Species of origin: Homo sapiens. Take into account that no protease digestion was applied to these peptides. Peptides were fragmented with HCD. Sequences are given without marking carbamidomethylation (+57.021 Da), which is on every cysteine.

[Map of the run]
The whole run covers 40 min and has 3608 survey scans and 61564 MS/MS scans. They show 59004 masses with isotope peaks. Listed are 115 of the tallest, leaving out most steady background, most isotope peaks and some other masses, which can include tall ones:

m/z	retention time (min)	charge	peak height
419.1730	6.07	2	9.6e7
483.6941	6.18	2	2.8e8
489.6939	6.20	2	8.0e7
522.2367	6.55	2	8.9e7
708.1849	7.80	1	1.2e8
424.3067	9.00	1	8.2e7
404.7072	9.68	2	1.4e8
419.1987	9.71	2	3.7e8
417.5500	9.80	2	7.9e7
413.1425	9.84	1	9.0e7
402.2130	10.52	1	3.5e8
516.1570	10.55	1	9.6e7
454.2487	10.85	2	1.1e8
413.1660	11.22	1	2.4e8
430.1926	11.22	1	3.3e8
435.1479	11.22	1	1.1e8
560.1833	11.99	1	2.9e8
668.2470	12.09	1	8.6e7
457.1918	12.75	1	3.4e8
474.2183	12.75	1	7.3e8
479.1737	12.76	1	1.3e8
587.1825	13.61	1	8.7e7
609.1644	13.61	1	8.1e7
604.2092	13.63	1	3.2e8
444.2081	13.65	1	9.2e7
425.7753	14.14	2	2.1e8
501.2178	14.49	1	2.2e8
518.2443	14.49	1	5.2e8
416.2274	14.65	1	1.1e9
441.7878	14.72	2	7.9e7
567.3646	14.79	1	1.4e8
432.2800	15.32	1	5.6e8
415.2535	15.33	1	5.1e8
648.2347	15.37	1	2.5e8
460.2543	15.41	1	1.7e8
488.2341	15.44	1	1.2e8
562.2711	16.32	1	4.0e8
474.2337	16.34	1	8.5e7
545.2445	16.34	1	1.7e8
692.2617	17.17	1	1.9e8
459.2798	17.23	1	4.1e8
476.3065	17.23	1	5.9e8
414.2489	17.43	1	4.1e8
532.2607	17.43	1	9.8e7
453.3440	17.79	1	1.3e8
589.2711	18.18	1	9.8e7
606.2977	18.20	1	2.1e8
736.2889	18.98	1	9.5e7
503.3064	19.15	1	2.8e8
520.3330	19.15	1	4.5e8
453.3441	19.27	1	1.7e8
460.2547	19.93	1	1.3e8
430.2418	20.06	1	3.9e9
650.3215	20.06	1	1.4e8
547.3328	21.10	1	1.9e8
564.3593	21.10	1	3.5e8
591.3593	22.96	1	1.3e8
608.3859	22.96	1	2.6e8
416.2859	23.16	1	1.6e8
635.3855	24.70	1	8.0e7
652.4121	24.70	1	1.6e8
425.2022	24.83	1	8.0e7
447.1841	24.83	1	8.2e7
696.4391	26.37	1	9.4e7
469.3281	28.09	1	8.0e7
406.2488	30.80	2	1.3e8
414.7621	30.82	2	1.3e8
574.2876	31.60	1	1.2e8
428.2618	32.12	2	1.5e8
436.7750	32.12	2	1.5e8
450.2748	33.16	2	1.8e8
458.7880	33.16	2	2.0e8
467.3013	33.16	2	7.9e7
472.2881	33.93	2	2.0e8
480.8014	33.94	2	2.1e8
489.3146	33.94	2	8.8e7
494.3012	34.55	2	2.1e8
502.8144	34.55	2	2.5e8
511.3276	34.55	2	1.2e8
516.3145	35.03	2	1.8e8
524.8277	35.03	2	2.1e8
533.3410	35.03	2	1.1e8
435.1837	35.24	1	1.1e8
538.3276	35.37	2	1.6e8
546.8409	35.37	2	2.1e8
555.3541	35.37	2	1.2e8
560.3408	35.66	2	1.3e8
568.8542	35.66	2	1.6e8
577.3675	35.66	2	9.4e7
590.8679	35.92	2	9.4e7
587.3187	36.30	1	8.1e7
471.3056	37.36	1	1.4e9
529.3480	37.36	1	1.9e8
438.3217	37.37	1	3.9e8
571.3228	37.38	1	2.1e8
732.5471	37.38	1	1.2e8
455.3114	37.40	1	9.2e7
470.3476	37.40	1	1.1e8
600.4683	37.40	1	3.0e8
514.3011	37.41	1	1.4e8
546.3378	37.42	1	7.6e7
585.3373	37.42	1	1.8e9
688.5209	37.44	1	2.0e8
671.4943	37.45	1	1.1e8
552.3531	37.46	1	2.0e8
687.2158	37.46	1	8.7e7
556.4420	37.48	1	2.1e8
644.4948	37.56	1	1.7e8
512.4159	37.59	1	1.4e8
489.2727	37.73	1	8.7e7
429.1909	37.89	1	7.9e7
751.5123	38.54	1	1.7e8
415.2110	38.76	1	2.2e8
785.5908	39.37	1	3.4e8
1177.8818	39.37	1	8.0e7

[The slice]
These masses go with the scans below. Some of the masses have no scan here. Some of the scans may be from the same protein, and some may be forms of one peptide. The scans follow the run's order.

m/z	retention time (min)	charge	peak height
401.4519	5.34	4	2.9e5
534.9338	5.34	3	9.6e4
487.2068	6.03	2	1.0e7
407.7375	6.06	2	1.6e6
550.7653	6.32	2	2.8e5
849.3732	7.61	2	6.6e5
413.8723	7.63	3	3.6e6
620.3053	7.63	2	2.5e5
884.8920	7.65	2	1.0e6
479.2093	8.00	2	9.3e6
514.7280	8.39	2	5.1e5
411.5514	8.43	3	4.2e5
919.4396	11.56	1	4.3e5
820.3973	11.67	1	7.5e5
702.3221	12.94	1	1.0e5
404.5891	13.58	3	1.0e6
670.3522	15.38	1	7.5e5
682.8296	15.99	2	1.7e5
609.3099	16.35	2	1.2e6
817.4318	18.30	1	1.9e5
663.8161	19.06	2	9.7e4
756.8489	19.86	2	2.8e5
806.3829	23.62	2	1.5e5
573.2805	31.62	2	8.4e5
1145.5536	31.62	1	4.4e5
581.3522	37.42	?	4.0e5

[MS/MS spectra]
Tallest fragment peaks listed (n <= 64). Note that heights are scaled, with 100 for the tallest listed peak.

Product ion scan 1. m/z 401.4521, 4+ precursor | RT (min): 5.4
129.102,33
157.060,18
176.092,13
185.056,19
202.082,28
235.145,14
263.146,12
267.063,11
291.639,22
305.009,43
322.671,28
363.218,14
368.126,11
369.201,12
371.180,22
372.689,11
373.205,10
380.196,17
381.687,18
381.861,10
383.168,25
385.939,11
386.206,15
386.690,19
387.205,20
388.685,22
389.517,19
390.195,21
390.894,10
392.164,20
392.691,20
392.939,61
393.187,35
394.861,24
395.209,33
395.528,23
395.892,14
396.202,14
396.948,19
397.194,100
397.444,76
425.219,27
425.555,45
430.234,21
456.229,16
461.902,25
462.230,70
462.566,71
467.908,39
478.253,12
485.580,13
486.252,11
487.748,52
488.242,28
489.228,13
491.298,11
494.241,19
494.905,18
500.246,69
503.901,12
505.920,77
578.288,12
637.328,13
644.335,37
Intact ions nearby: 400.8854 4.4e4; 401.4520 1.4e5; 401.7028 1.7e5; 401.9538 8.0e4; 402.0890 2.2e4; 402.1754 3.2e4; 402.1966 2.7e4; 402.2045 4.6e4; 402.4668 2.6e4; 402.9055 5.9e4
Rank 1: SNQNGKDSKPSSTPR
Certainty: 95%
Protein: Nucleophosmin (NPM1, P06748)
Peak identities: 185.056 is b2-NH3, 202.082 is b2, 322.671 is y6²⁺, 387.205 is y11³⁺, 396.948 is prec-H2O⁴⁺, 397.194 is prec-NH3⁴⁺, 397.444 is prec-NH3⁴⁺ iso1, 425.219 is y12³⁺, 430.234 is y8²⁺, 467.908 is y13³⁺, 487.748 is y9²⁺, 505.920 is y14³⁺, 637.328 is y12²⁺, 644.335 is y6

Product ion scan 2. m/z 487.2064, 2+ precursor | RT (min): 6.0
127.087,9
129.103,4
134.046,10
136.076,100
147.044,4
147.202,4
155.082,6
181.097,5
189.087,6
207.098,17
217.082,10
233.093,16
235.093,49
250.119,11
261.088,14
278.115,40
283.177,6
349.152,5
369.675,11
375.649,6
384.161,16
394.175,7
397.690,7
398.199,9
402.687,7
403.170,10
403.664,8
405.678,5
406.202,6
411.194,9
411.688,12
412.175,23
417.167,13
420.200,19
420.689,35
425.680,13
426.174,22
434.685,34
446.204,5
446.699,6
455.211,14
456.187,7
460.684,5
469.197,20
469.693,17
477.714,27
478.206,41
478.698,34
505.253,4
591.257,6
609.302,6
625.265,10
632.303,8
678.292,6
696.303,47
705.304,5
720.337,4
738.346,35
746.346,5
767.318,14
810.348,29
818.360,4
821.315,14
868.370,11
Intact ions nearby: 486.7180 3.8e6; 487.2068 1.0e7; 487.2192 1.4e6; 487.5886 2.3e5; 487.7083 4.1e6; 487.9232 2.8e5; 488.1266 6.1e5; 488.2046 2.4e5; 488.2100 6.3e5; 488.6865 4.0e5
Rank 1: YNARM[Oxidation]DTS
Certainty: 99%
Protein: THO complex subunit 4 (ALYREF, Q86V81)
Peak identities: 136.076 is imm. Y, 189.087 is y2-H2O, 207.098 is y2, 217.082 is internal-DT, 250.119 is a2, 261.088 is b2-NH3, 278.115 is b2, 349.152 is b3, 375.649 is b6-NH3²⁺, 384.161 is b6²⁺, 405.678 is y7²⁺, 425.680 is b7-H2O²⁺, 426.174 is b7-NH3²⁺, 434.685 is b7²⁺, 455.211 is prec-CH4SO²⁺, 478.206 is prec-H2O²⁺, 478.698 is prec-NH3²⁺, 505.253 is b4, 625.265 is y5, 632.303 is y6-CH4SO, 678.292 is y6-H2O, 696.303 is y6, 746.346 is y7-CH4SO, 767.318 is b6, 810.348 is y7, 868.370 is b7
Apparently also in the isolation window: GPKDGPGETD (2+), giving 134.046 is y1, 155.082 is b2, 235.093 is y2, 283.177 is b3, 609.302 is b7, 738.346 is b8, 818.360 is y8

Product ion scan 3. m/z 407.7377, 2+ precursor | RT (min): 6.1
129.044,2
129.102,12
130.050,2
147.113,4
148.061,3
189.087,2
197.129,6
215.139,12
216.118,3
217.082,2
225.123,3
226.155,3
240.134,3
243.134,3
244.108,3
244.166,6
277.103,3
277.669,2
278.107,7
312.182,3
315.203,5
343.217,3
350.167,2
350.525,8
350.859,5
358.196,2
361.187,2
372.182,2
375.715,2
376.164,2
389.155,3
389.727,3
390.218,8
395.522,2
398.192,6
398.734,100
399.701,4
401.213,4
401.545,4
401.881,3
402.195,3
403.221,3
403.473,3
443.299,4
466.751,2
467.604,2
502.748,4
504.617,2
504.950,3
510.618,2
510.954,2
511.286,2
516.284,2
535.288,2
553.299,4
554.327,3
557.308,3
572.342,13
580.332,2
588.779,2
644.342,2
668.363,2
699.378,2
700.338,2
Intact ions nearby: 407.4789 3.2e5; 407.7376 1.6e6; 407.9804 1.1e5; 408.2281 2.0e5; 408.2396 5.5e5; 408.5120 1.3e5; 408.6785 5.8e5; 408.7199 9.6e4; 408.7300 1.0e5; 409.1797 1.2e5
Rank 1: EIEKAPK
Certainty: 90%
Peak identities: 129.102 is y1-H2O, 147.113 is y1, 215.139 is a2, 225.123 is b2-H2O, 226.155 is y2-H2O, 243.134 is b2, 244.166 is y2, 277.669 is y5-H2O²⁺, 315.203 is y3, 343.217 is y6²⁺, 398.734 is prec-H2O²⁺, 443.299 is y4, 553.299 is b5-H2O, 554.327 is y5-H2O, 572.342 is y5, 668.363 is b6

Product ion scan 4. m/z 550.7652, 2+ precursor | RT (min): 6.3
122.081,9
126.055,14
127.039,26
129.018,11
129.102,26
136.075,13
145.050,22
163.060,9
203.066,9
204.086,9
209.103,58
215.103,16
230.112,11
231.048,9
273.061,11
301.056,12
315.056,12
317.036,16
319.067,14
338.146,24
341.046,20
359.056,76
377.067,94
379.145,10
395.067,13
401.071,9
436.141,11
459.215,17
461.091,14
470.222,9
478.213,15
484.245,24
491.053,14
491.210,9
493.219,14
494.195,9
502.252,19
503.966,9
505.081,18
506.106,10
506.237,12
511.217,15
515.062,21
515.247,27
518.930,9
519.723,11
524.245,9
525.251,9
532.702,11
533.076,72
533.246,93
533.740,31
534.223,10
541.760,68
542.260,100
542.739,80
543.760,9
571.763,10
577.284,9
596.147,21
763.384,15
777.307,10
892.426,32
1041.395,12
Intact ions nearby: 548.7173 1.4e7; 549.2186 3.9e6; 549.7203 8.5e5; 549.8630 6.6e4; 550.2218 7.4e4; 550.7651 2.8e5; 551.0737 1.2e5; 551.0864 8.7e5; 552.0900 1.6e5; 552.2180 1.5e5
Rank 1: AHESVVKSED
Certainty: 99%
Protein: Cytochrome c oxidase subunit 4 isoform 1, mitochondrial (COX4I1, P13073)
Peak identities: 209.103 is b2, 338.146 is b3, 478.213 is y4, 484.245 is b9²⁺, 506.237 is b5-H2O, 515.247 is y9²⁺, 524.245 is b5, 541.760 is prec-H2O²⁺, 577.284 is y5, 763.384 is y7, 892.426 is y8

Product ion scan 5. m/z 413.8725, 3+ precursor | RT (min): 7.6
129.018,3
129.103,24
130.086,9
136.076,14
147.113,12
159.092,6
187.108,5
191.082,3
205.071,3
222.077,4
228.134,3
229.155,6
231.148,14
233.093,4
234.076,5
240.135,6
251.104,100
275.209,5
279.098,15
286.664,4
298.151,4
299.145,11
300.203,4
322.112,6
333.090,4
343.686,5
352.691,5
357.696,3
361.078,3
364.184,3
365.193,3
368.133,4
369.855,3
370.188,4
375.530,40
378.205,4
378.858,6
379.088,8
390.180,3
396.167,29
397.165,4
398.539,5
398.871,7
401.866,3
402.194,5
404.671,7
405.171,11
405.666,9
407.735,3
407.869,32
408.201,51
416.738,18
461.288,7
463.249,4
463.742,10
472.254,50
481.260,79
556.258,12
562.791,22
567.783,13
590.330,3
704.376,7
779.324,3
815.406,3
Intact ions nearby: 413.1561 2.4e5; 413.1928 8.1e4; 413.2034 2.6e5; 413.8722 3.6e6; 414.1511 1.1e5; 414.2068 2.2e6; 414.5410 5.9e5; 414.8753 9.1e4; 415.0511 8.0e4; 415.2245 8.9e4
Rank 1: DYEKNEWKK
Certainty: 99%
Protein: Cytochrome c oxidase subunit 4 isoform 1, mitochondrial (COX4I1, P13073)
Peak identities: 129.103 is y1-H2O, 130.086 is y1-NH3, 136.076 is imm. Y, 147.113 is y1, 159.092 is imm. W, 231.148 is y3²⁺, 251.104 is a2, 275.209 is y2, 279.098 is b2, 286.664 is y4-H2O²⁺, 343.686 is y5-H2O²⁺, 352.691 is y5²⁺, 375.530 is y8³⁺, 407.735 is y6-H2O²⁺, 407.869 is prec-H2O³⁺, 408.201 is prec-NH3³⁺, 416.738 is y6²⁺, 461.288 is y3, 472.254 is y7-H2O²⁺, 481.260 is y7²⁺, 562.791 is y8²⁺, 590.330 is y4, 704.376 is y5, 779.324 is b6

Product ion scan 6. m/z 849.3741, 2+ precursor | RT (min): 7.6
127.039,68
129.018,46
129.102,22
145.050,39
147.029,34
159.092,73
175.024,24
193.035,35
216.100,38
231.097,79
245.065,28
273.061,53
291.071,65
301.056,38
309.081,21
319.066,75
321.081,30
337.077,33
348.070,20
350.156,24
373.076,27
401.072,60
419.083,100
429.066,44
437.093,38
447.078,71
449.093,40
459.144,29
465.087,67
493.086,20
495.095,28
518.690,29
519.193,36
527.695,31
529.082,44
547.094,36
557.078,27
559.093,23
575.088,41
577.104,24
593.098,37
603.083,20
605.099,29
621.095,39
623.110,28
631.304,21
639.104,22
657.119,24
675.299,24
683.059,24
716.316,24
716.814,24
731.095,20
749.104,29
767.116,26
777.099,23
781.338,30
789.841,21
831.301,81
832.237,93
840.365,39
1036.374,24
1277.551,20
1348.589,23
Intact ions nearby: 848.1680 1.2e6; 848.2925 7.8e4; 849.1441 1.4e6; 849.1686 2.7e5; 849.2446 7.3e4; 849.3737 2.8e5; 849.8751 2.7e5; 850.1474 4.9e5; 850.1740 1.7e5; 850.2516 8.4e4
Rank 1: SQKTDAEATDTEATET
Certainty: 90%
Protein: Small ribosomal subunit protein bS16m (MRPS16, Q9Y3D3)
Peak identities: 216.100 is b2, 231.097 is y2-H2O, 350.156 is y3, 631.304 is b6, 716.316 is b14-H2O²⁺, 716.814 is b14-NH3²⁺, 789.841 is b15²⁺, 840.365 is prec-H2O²⁺, 1277.551 is b12, 1348.589 is b13

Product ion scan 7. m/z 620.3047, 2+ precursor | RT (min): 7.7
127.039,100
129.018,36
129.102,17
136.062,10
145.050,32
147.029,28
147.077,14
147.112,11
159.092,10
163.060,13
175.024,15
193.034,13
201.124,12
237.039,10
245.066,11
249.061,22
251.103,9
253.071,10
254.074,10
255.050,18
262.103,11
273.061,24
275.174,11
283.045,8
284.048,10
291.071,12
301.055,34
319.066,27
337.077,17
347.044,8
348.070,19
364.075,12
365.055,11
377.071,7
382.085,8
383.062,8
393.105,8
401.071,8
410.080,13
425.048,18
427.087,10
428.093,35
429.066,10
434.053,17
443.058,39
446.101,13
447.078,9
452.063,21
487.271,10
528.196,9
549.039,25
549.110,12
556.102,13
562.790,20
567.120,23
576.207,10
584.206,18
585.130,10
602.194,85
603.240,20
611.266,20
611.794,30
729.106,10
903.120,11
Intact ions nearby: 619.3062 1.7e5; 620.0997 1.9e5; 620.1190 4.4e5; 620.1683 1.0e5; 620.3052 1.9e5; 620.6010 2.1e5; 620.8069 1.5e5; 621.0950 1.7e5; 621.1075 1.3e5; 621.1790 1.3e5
Rank 1: DYEKNEWKK
Certainty: 85%
Protein: Cytochrome c oxidase subunit 4 isoform 1, mitochondrial (COX4I1, P13073)
Peak identities: 129.102 is y1-H2O, 147.112 is y1, 159.092 is imm. W, 251.103 is a2, 562.790 is y8²⁺, 611.794 is prec-NH3²⁺

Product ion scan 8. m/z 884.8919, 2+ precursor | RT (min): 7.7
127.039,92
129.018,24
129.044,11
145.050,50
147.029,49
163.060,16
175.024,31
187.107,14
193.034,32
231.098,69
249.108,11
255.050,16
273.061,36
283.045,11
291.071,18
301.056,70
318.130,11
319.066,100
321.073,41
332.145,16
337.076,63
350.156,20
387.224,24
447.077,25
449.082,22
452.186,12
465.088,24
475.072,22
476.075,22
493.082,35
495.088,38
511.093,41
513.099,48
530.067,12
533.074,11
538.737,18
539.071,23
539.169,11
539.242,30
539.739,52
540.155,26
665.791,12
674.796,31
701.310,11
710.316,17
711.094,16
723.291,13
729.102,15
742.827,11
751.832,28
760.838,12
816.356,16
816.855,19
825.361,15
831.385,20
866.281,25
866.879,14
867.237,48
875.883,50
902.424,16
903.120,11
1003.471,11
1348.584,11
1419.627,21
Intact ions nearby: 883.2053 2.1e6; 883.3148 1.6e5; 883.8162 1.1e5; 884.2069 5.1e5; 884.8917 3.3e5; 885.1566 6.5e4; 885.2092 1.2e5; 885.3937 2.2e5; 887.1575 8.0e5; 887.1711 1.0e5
Relative to scan 6, the neutral mass is about 71.04 Da heavier. Shared peaks include scan 6's y3. Shifted by that mass, divided by the ion's charge: scan 6's b12 to 1348.584 (b13 here), b13 to 1419.627 (b14 here), b15²⁺ to 825.361 (b16²⁺ here).
Rank 1: ASQKTDAEATDTEATET
Certainty: 90%
Protein: Small ribosomal subunit protein bS16m (MRPS16, Q9Y3D3)
Peak identities: 231.098 is y2-H2O, 249.108 is y2, 318.130 is internal-TDT, 332.145 is y3-H2O, 350.156 is y3, 665.791 is b13-H2O²⁺, 674.796 is b13²⁺, 701.310 is b14-H2O²⁺, 710.316 is b14²⁺, 751.832 is b15-H2O²⁺, 760.838 is b15²⁺, 816.356 is b16-H2O²⁺, 816.855 is b16-NH3²⁺, 825.361 is b16²⁺, 831.385 is b8, 875.883 is prec-H2O²⁺, 902.424 is b9, 1003.471 is b10, 1348.584 is b13, 1419.627 is b14

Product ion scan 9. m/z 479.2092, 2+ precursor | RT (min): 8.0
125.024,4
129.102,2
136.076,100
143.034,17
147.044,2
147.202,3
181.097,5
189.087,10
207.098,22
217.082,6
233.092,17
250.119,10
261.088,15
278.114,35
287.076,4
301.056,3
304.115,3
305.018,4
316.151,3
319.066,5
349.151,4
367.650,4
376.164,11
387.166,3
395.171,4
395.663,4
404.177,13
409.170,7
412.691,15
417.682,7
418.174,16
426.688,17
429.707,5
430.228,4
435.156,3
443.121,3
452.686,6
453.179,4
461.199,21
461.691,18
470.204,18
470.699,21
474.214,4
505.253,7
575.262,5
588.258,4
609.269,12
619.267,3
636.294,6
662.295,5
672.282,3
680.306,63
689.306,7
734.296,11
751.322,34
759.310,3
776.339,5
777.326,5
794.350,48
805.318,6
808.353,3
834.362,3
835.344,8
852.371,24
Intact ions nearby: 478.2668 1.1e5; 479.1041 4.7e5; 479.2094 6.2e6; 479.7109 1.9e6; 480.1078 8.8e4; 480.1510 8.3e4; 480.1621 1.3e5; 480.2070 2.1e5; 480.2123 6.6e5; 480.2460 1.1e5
Compared with scan 2, this peptide measures about 15.99 Da lighter. Shared peaks include that scan's b2, b3, b4 and y2. Moved by the same mass, divided by the ion's charge: scan 2's b6 to 751.322, b6²⁺ to 376.164, b7 to 852.371, b7²⁺ to 426.688, y5 to 609.269.
Rank 1: YNARMDTS
Certainty: 99%
Protein: THO complex subunit 4 (ALYREF, Q86V81)
Peak identities: 136.076 is imm. Y, 189.087 is y2-H2O, 207.098 is y2, 217.082 is internal-DT, 250.119 is a2, 261.088 is b2-NH3, 278.114 is b2, 304.115 is y3-H2O, 349.151 is b3, 367.650 is b6-NH3²⁺, 376.164 is b6²⁺, 417.682 is b7-H2O²⁺, 418.174 is b7-NH3²⁺, 426.688 is b7²⁺, 435.156 is y4-H2O, 470.204 is prec-H2O²⁺, 470.699 is prec-NH3²⁺, 474.214 is internal-ARMD, 505.253 is b4, 609.269 is y5, 619.267 is b5-NH3, 636.294 is b5, 662.295 is y6-H2O, 680.306 is y6, 734.296 is b6-NH3, 751.322 is b6, 776.339 is y7-H2O, 777.326 is y7-NH3, 794.350 is y7, 834.362 is b7-H2O, 835.344 is b7-NH3, 852.371 is b7

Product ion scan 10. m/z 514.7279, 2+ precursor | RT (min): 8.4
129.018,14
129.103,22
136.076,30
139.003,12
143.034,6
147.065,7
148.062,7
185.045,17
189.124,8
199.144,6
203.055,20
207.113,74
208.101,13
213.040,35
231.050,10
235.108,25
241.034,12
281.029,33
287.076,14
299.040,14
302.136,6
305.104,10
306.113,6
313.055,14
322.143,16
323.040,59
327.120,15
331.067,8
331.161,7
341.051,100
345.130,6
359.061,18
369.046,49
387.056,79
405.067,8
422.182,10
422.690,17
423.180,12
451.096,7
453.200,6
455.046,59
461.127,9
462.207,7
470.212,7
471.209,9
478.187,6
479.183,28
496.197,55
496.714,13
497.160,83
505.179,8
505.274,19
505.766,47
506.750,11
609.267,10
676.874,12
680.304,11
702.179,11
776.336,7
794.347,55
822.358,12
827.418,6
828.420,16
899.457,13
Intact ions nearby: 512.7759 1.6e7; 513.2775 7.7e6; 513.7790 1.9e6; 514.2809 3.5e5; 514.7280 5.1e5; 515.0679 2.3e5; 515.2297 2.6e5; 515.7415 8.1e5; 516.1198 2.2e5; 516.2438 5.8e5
Relative to scan 9, this peptide measures about 71.04 Da heavier. The peaks in common include scan 9's y5, y6 and y7. Shifted by that mass, divided by the ion's charge: that scan's b6 to 822.358 (b7 here), b7²⁺ to 462.207 (b8²⁺ here).
Rank 1: AYNARMDTS
Certainty: 99%
Protein: THO complex subunit 4 (ALYREF, Q86V81)
Peak identities: 136.076 is imm. Y, 207.113 is a2, 235.108 is b2, 453.200 is b8-H2O²⁺, 462.207 is b8²⁺, 609.267 is y5, 680.304 is y6, 776.336 is y7-H2O, 794.347 is y7, 822.358 is b7

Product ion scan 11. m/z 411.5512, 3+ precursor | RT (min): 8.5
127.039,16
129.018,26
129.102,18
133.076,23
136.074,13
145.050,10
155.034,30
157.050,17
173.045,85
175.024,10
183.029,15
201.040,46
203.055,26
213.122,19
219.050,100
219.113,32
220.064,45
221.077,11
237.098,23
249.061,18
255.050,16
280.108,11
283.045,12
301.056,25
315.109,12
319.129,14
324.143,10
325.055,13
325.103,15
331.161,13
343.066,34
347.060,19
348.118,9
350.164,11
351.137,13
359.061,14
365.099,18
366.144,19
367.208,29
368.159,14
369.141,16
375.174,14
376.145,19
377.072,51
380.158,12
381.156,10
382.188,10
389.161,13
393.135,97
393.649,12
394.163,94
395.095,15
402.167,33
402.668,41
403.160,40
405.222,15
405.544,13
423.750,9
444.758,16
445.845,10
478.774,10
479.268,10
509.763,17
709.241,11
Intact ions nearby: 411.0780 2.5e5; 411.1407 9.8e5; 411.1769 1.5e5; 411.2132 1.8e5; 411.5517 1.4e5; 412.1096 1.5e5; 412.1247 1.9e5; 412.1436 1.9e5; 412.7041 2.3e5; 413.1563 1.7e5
Rank 1: EEQLKETVEK
Certainty: 30%
Protein: GrpE protein homolog 1, mitochondrial (GRPEL1, Q9HAV7), if the peptide is right
Peak identities: 129.102 is y1-H2O, 367.208 is y6²⁺, 369.141 is b3-H2O, 405.544 is prec-H2O³⁺, 423.750 is y7²⁺, 478.774 is y8-H2O²⁺, 479.268 is y8-NH3²⁺

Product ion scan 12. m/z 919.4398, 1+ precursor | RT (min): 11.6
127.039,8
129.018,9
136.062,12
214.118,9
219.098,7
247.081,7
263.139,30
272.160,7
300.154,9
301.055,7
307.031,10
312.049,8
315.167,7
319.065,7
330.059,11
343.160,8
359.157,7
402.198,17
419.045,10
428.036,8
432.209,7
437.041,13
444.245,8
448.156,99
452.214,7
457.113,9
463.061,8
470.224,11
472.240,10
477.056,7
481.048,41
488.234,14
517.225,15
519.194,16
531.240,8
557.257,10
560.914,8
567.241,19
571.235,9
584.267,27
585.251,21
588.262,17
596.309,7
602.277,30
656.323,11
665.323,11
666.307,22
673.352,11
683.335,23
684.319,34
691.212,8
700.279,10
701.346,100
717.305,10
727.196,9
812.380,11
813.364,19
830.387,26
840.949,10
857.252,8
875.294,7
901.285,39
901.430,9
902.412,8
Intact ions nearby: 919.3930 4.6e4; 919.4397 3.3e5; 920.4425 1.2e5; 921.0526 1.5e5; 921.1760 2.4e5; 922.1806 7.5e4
Rank 1: ALDSTNVEA
Certainty: 99%
Protein: Ras-related protein Rab-11A (RAB11A, P62491)
Peak identities: 219.098 is y2, 272.160 is a3, 300.154 is b3, 315.167 is internal-TNV, 343.160 is internal-NVE, 402.198 is internal-STNV, 432.209 is y4, 470.224 is b5-H2O, 488.234 is b5, 584.267 is b6-H2O, 585.251 is b6-NH3, 602.277 is b6, 673.352 is a7, 683.335 is b7-H2O, 684.319 is b7-NH3, 701.346 is b7, 717.305 is y7-H2O, 812.380 is b8-H2O, 813.364 is b8-NH3, 830.387 is b8, 901.430 is prec-H2O, 902.412 is prec-NH3

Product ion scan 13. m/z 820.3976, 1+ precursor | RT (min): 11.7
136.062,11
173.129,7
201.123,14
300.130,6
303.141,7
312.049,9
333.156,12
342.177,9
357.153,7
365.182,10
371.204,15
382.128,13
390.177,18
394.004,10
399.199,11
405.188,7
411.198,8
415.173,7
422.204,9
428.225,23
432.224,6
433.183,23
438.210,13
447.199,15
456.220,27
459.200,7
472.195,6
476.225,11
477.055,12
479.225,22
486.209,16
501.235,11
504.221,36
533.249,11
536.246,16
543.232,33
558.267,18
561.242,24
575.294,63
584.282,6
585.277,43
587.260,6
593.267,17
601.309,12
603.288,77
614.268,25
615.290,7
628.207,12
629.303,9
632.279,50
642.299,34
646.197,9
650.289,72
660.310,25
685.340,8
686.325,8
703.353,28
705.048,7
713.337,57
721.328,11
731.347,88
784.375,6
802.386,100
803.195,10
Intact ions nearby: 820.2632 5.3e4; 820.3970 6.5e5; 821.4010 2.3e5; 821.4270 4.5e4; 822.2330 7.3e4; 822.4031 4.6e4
Rank 1: VAGGGGGFGAA
Certainty: 99%
Protein: Keratin, type II cytoskeletal 2 epidermal (KRT2, P35908) (or a close relative)
Peak identities: 333.156 is internal-GFGA, 342.177 is b5, 365.182 is y4, 371.204 is a6, 399.199 is b6, 422.204 is y5, 428.225 is a7, 438.210 is b7-H2O, 456.220 is b7, 479.225 is y6, 536.246 is y7, 575.294 is a8, 585.277 is b8-H2O, 593.267 is y8, 603.288 is b8, 642.299 is b9-H2O, 650.289 is y9, 660.310 is b9, 703.353 is a10, 713.337 is b10-H2O, 721.328 is y10, 731.347 is b10, 802.386 is prec-H2O

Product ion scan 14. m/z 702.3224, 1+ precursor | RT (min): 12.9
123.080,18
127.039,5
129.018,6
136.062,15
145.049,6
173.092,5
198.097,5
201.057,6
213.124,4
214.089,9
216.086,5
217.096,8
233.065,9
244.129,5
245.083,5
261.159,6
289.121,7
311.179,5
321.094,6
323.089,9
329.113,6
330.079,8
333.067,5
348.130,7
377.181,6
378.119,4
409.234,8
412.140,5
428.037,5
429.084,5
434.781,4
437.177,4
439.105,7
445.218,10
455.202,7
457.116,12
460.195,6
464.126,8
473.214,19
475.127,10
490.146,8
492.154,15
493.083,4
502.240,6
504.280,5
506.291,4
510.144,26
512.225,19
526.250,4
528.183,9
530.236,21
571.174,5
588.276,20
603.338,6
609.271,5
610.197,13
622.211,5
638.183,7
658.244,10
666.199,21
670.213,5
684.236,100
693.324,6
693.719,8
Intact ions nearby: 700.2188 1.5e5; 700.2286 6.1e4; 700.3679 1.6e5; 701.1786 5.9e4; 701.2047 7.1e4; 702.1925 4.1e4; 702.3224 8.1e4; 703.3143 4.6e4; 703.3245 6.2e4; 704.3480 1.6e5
Rank 1: GGPGGFGPG
Certainty: 99%
Protein: Keratin, type II cytoskeletal 2 epidermal (KRT2, P35908) (or a close relative)
Peak identities: 173.092 is y2, 377.181 is y4, 445.218 is a6, 455.202 is b6-H2O, 473.214 is b6, 502.240 is a7, 512.225 is b7-H2O, 530.236 is b7, 588.276 is y7

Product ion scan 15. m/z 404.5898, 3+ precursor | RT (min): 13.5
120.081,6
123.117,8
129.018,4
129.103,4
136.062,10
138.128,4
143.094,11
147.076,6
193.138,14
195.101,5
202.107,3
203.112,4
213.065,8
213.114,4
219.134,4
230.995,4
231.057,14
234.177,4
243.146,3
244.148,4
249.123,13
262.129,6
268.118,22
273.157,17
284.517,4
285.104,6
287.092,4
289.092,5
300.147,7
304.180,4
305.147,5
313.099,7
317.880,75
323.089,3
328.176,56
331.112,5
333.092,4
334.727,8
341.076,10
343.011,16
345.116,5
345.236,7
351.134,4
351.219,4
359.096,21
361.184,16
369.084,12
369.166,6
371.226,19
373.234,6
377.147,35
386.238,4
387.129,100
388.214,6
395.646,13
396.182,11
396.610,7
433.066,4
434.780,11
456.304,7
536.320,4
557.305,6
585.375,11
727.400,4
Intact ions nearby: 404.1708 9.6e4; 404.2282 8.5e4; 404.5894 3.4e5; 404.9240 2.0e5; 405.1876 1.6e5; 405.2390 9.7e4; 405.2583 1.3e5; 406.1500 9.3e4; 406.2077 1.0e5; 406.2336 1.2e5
Rank 1: unknown

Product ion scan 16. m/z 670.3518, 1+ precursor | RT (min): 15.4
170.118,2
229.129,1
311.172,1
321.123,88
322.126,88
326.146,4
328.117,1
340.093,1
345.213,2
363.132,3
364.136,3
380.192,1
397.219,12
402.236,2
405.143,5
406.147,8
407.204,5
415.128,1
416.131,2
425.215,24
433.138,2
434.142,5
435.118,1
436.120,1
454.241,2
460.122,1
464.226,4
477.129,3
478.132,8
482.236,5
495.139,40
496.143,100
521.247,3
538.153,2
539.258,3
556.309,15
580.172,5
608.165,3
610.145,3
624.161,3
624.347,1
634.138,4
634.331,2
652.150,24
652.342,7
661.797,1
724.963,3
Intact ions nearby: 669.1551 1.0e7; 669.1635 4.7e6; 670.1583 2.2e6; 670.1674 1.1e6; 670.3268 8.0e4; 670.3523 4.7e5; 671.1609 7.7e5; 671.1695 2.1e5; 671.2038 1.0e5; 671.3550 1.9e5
Rank 1: GGPGGVGGL
Certainty: 90%
Protein: Keratin, type II cytoskeletal 2 epidermal (KRT2, P35908) (or a close relative)
Peak identities: 326.146 is b5, 345.213 is y4, 397.219 is a6, 402.236 is y5, 407.204 is b6-H2O, 425.215 is b6, 454.241 is a7, 464.226 is b7-H2O, 482.236 is b7, 521.247 is b8-H2O, 539.258 is b8, 556.309 is y7, 652.342 is prec-H2O

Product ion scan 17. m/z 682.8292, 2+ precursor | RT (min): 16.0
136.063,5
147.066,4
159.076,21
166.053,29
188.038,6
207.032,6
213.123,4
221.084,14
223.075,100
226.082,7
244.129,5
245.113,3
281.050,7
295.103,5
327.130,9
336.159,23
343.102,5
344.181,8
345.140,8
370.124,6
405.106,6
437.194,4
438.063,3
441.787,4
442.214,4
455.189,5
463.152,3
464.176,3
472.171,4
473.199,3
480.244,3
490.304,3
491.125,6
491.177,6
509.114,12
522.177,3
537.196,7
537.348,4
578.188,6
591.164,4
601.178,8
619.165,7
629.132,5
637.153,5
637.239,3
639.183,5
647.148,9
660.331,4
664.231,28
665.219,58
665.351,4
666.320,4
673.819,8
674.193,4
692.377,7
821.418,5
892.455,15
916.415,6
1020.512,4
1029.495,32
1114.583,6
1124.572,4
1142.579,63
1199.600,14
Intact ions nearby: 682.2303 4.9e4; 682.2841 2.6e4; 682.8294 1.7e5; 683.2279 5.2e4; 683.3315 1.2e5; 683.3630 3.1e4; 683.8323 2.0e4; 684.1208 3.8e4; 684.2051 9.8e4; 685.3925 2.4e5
Rank 1: [Acetyl]-SNTQAERSIIGM[Oxidation]
Certainty: 99%
Protein: Protein S100-A7A (S100A7A, Q86SG5) (or a close relative)
Peak identities: 159.076 is y2-CH4SO, 166.053 is y1, 223.075 is y2, 226.082 is b2-H2O, 327.130 is b3-H2O, 336.159 is y3, 345.140 is b3, 455.189 is b4-H2O, 473.199 is b4, 673.819 is prec-H2O²⁺, 692.377 is y6, 821.418 is y7, 892.455 is y8, 916.415 is b8, 1020.512 is y9, 1029.495 is b9, 1114.583 is a10, 1124.572 is b10-H2O, 1142.579 is b10, 1199.600 is b11

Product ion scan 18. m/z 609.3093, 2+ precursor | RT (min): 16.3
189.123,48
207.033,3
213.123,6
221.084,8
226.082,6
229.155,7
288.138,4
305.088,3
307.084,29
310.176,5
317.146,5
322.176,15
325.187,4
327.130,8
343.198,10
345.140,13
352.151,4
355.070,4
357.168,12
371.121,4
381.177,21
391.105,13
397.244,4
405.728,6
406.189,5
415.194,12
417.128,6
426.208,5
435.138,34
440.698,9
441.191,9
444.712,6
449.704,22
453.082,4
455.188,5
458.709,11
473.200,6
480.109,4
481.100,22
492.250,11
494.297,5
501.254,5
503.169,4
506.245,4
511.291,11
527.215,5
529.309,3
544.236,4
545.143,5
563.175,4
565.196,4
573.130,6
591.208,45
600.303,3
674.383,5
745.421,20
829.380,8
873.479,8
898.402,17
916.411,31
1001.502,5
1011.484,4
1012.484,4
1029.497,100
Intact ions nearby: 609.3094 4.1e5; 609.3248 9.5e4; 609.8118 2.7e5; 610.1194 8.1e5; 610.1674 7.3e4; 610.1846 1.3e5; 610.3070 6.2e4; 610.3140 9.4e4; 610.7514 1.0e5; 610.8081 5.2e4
Against scan 17, the neutral mass is about 147.04 Da lighter. Shared peaks include scan 17's b3, b4, b8 and b9. Shifted by that mass: that scan's y3 to 189.123 (y2 here), y7 to 674.383 (y6 here), y8 to 745.421 (y7 here), y9 to 873.479 (y8 here).
Rank 1: [Acetyl]-SNTQAERSIIG
Certainty: 99%
Protein: Protein S100-A7A (S100A7A, Q86SG5) (or a close relative)
Peak identities: 189.123 is y2, 226.082 is b2-H2O, 317.146 is a3, 327.130 is b3-H2O, 345.140 is b3, 406.189 is b7-H2O²⁺, 415.194 is b7²⁺, 449.704 is b8-H2O²⁺, 455.188 is b4-H2O, 458.709 is b8²⁺, 473.200 is b4, 506.245 is b9-H2O²⁺, 527.215 is b5-NH3, 544.236 is b5, 600.303 is prec-H2O²⁺, 674.383 is y6, 745.421 is y7, 829.380 is b7, 873.479 is y8, 898.402 is b8-H2O, 916.411 is b8, 1001.502 is a9, 1011.484 is b9-H2O, 1012.484 is b9-H2O iso1, 1029.497 is b9

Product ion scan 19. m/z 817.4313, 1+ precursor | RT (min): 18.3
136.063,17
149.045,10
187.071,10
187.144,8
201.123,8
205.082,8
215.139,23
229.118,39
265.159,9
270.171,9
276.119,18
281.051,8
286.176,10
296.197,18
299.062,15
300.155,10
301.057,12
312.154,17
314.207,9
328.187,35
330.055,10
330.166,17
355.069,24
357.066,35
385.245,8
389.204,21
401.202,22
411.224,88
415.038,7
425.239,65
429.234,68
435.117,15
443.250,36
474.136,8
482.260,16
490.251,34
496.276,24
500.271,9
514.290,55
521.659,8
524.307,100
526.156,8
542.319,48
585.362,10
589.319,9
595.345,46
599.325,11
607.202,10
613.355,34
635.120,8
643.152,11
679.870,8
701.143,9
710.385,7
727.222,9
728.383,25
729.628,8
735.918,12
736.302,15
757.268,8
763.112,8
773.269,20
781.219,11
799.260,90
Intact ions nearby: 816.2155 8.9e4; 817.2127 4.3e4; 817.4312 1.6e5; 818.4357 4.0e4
Rank 1: VEVTIADA
Certainty: 99%
Protein: Small ribosomal subunit protein uS10 (RPS20, P60866)
Peak identities: 187.071 is y2-H2O, 187.144 is internal-TI-CO, 201.123 is a2, 205.082 is y2, 215.139 is internal-TI, 229.118 is b2, 276.119 is y3, 286.176 is internal-TIA, 296.197 is internal-VTI-H2O, 300.155 is internal-IAD, 312.154 is internal-EVT-H2O, 314.207 is internal-VTI, 328.187 is b3, 330.166 is internal-EVT, 385.245 is internal-VTIA, 389.204 is y4, 401.202 is internal-TIAD, 411.224 is b4-H2O, 429.234 is b4, 443.250 is internal-EVTI, 490.251 is y5, 524.307 is b5-H2O, 542.319 is b5, 585.362 is a6, 589.319 is y6, 595.345 is b6-H2O, 613.355 is b6, 728.383 is b7

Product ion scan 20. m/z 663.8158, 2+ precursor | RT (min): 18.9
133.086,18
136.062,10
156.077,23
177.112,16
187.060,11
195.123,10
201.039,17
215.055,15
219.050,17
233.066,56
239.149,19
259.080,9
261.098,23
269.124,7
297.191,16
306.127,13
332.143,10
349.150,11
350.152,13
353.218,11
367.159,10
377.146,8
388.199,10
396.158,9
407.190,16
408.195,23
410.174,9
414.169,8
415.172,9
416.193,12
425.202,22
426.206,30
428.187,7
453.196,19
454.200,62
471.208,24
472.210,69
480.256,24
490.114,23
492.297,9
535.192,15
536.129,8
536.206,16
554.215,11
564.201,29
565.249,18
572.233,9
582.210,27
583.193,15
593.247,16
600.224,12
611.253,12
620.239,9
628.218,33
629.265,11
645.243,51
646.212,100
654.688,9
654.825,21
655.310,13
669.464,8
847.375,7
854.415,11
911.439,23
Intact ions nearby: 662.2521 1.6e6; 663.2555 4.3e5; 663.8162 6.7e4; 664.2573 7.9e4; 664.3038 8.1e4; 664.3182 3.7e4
Rank 1: GPGGFGPGGYPGGIH
Certainty: 90%
Protein: Keratin, type II cytoskeletal 2 epidermal (KRT2, P35908) (or a close relative)
Peak identities: 156.077 is y1, 269.124 is b4, 388.199 is a5, 416.193 is b5, 480.256 is y5, 847.375 is b10, 854.415 is y9, 911.439 is y10

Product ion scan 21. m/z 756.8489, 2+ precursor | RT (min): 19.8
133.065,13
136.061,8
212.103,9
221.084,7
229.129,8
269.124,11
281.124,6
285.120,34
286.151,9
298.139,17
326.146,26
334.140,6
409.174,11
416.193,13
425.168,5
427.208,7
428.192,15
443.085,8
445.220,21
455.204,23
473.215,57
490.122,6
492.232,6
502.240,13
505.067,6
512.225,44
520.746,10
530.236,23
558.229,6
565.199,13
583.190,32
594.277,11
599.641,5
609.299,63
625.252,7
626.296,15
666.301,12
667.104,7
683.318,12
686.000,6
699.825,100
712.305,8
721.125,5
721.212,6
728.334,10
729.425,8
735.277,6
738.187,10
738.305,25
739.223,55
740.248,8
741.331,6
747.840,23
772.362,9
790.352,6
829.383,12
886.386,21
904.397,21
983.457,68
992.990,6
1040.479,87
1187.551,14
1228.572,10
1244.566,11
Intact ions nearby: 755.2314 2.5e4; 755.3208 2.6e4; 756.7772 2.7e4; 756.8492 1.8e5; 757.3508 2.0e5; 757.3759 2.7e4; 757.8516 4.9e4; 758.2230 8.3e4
Relative to scan 14, the neutral mass is about 810.37 Da heavier. Recurring here: scan 14's b6 and b7. Shifted by that mass: that scan's y2 to 983.457 (y10 here), y4 to 1187.551 (y12 here).
Rank 1: GGPGGFGPGGYPGGIHE
Certainty: 99%
Protein: Keratin, type II cytoskeletal 2 epidermal (KRT2, P35908) (or a close relative)
Peak identities: 212.103 is b3, 269.124 is b4, 285.120 is y2, 326.146 is b5, 416.193 is internal-PGGFG, 445.220 is a6, 455.204 is b6-H2O, 473.215 is b6, 492.232 is y10²⁺, 502.240 is a7, 512.225 is b7-H2O, 520.746 is y11²⁺, 530.236 is b7, 594.277 is y12²⁺, 609.299 is y6, 666.301 is b9-H2O, 683.318 is b16²⁺, 699.825 is y15²⁺, 728.334 is y16²⁺, 741.331 is b10, 747.840 is prec-H2O²⁺, 772.362 is y7, 829.383 is y8, 886.386 is b11-H2O, 904.397 is b11, 983.457 is y10, 1040.479 is y11, 1187.551 is y12, 1228.572 is b15, 1244.566 is y13

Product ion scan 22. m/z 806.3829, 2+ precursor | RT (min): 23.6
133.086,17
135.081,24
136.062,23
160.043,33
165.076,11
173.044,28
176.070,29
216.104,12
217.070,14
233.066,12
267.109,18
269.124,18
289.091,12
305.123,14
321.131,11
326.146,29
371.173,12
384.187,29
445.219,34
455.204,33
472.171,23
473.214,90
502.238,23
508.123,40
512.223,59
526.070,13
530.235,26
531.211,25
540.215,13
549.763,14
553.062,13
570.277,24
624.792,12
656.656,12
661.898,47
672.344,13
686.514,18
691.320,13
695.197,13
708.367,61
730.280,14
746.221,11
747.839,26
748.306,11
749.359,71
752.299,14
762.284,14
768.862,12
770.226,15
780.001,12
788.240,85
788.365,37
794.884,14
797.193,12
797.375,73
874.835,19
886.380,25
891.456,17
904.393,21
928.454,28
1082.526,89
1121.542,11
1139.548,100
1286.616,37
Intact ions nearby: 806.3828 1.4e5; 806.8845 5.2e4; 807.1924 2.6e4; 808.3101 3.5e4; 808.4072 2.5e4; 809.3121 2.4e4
Relative to scan 21, this peptide measures about 99.07 Da heavier. Recurring here: scan 21's b4, b5, b6, b7 and b11. Shifted by that mass: that scan's y2 to 384.187 (y3 here), y6 to 708.367 (y7 here), y8 to 928.454 (y9 here), y10 to 1082.526 (y11 here), y11 to 1139.548 (y12 here).
Rank 1: GGPGGFGPGGYPGGIHEV
Certainty: 99%
Protein: Keratin, type II cytoskeletal 2 epidermal (KRT2, P35908) (or a close relative)
Peak identities: 267.109 is internal-HE, 269.124 is b4, 326.146 is b5, 384.187 is y3, 445.219 is a6, 455.204 is b6-H2O, 473.214 is b6, 502.238 is a7, 512.223 is b7-H2O, 530.235 is b7, 570.277 is y12²⁺, 708.367 is y7, 747.839 is b17²⁺, 749.359 is y16²⁺, 768.862 is y17-H2O²⁺, 797.375 is prec-H2O²⁺, 886.380 is b11-H2O, 904.393 is b11, 928.454 is y9, 1082.526 is y11, 1121.542 is y12-H2O, 1139.548 is y12, 1286.616 is y13

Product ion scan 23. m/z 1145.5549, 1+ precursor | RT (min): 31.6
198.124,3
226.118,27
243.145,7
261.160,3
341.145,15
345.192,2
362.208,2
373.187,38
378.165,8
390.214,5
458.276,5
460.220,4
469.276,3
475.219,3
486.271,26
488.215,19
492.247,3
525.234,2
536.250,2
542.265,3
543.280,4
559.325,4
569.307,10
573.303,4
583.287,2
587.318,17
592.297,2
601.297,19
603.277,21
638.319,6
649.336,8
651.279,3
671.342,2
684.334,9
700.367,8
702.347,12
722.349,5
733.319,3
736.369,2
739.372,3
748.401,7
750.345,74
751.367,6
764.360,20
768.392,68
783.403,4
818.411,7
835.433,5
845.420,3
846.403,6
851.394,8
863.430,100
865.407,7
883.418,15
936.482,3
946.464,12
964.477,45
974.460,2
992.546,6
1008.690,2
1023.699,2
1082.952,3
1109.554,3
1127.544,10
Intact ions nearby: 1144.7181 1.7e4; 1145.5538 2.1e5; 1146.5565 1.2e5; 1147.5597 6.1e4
Rank 1: YVDPQFLTY
Certainty: 99%
Protein: E3 ubiquitin-protein ligase Praja-1 (PJA1, Q8NG27) (or a close relative)
Peak identities: 198.124 is internal-PQ-CO, 226.118 is internal-PQ, 261.160 is internal-FL, 341.145 is internal-DPQ, 362.208 is internal-FLT, 373.187 is internal-PQF, 378.165 is b3, 475.219 is b4, 486.271 is internal-PQFL, 488.215 is internal-DPQF, 543.280 is y4, 587.318 is internal-PQFLT, 603.277 is b5, 671.342 is y5, 722.349 is a6, 733.319 is b6-NH3, 750.345 is b6, 751.367 is y6-NH3, 768.392 is y6, 835.433 is a7, 845.420 is b7-H2O, 846.403 is b7-NH3, 863.430 is b7, 865.407 is y7-H2O, 883.418 is y7, 936.482 is a8, 946.464 is b8-H2O, 964.477 is b8, 1127.544 is prec-H2O

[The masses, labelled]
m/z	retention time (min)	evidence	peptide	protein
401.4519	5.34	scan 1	SNQNGKDSKPSSTPR	NPM1
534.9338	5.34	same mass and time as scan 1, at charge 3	SNQNGKDSKPSSTPR	NPM1
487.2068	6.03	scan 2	YNARM[Oxidation]DTS	ALYREF
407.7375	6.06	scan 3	EIEKAPK	-
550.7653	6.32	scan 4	AHESVVKSED	COX4I1
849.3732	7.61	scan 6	SQKTDAEATDTEATET	MRPS16
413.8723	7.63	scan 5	DYEKNEWKK	COX4I1
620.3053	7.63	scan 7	DYEKNEWKK	COX4I1
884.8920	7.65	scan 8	ASQKTDAEATDTEATET	MRPS16
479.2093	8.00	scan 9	YNARMDTS	ALYREF
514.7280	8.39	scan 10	AYNARMDTS	ALYREF
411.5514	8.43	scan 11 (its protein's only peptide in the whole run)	EEQLKETVEK (only a guess)	GRPEL1, if the peptide is right (rests on one peptide)
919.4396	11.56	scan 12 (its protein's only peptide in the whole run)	ALDSTNVEA	RAB11A (rests on one peptide)
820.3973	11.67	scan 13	VAGGGGGFGAA	KRT2 (or a close relative)
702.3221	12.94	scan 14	GGPGGFGPG	KRT2 (or a close relative)
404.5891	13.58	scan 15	no label	-
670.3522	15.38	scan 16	GGPGGVGGL	KRT2 (or a close relative)
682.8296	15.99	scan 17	[Acetyl]-SNTQAERSIIGM[Oxidation]	S100A7A (or a close relative)
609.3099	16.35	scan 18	[Acetyl]-SNTQAERSIIG	S100A7A (or a close relative)
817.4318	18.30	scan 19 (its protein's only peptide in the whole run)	VEVTIADA	RPS20 (rests on one peptide)
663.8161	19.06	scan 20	GPGGFGPGGYPGGIH	KRT2 (or a close relative)
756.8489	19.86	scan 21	GGPGGFGPGGYPGGIHE	KRT2 (or a close relative)
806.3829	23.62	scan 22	GGPGGFGPGGYPGGIHEV	KRT2 (or a close relative)
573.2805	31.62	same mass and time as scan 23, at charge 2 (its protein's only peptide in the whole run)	YVDPQFLTY	PJA1 (or a close relative) (rests on one peptide)
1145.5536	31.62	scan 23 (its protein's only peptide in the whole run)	YVDPQFLTY	PJA1 (or a close relative) (rests on one peptide)
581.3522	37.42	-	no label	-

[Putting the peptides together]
- Scans 2, 9 and 10: 2 peptides of THO complex subunit 4 (ALYREF, Q86V81). These scans cover residues 249-257 of its 257 residues.
- Scans 4, 5 and 7: 2 peptides of Cytochrome c oxidase subunit 4 isoform 1, mitochondrial (COX4I1, P13073). These scans cover residues 23-32 and 161-169 of its 169 residues.
- Scans 6 and 8: 2 peptides of Small ribosomal subunit protein bS16m (MRPS16, Q9Y3D3). These scans cover residues 121-137 of its 137 residues.
- Scans 13, 14, 16, 20, 21 and 22: 6 peptides of Keratin, type II cytoskeletal 2 epidermal (KRT2, P35908). These scans cover residues 76-86 and 127-153 of its 639 residues. 1 of the peptides could also come from a close relative.
- Scans 17 and 18: 2 peptides of Protein S100-A7A (S100A7A, Q86SG5). These scans cover residues 2-13 of its 101 residues. Each could also come from a close relative.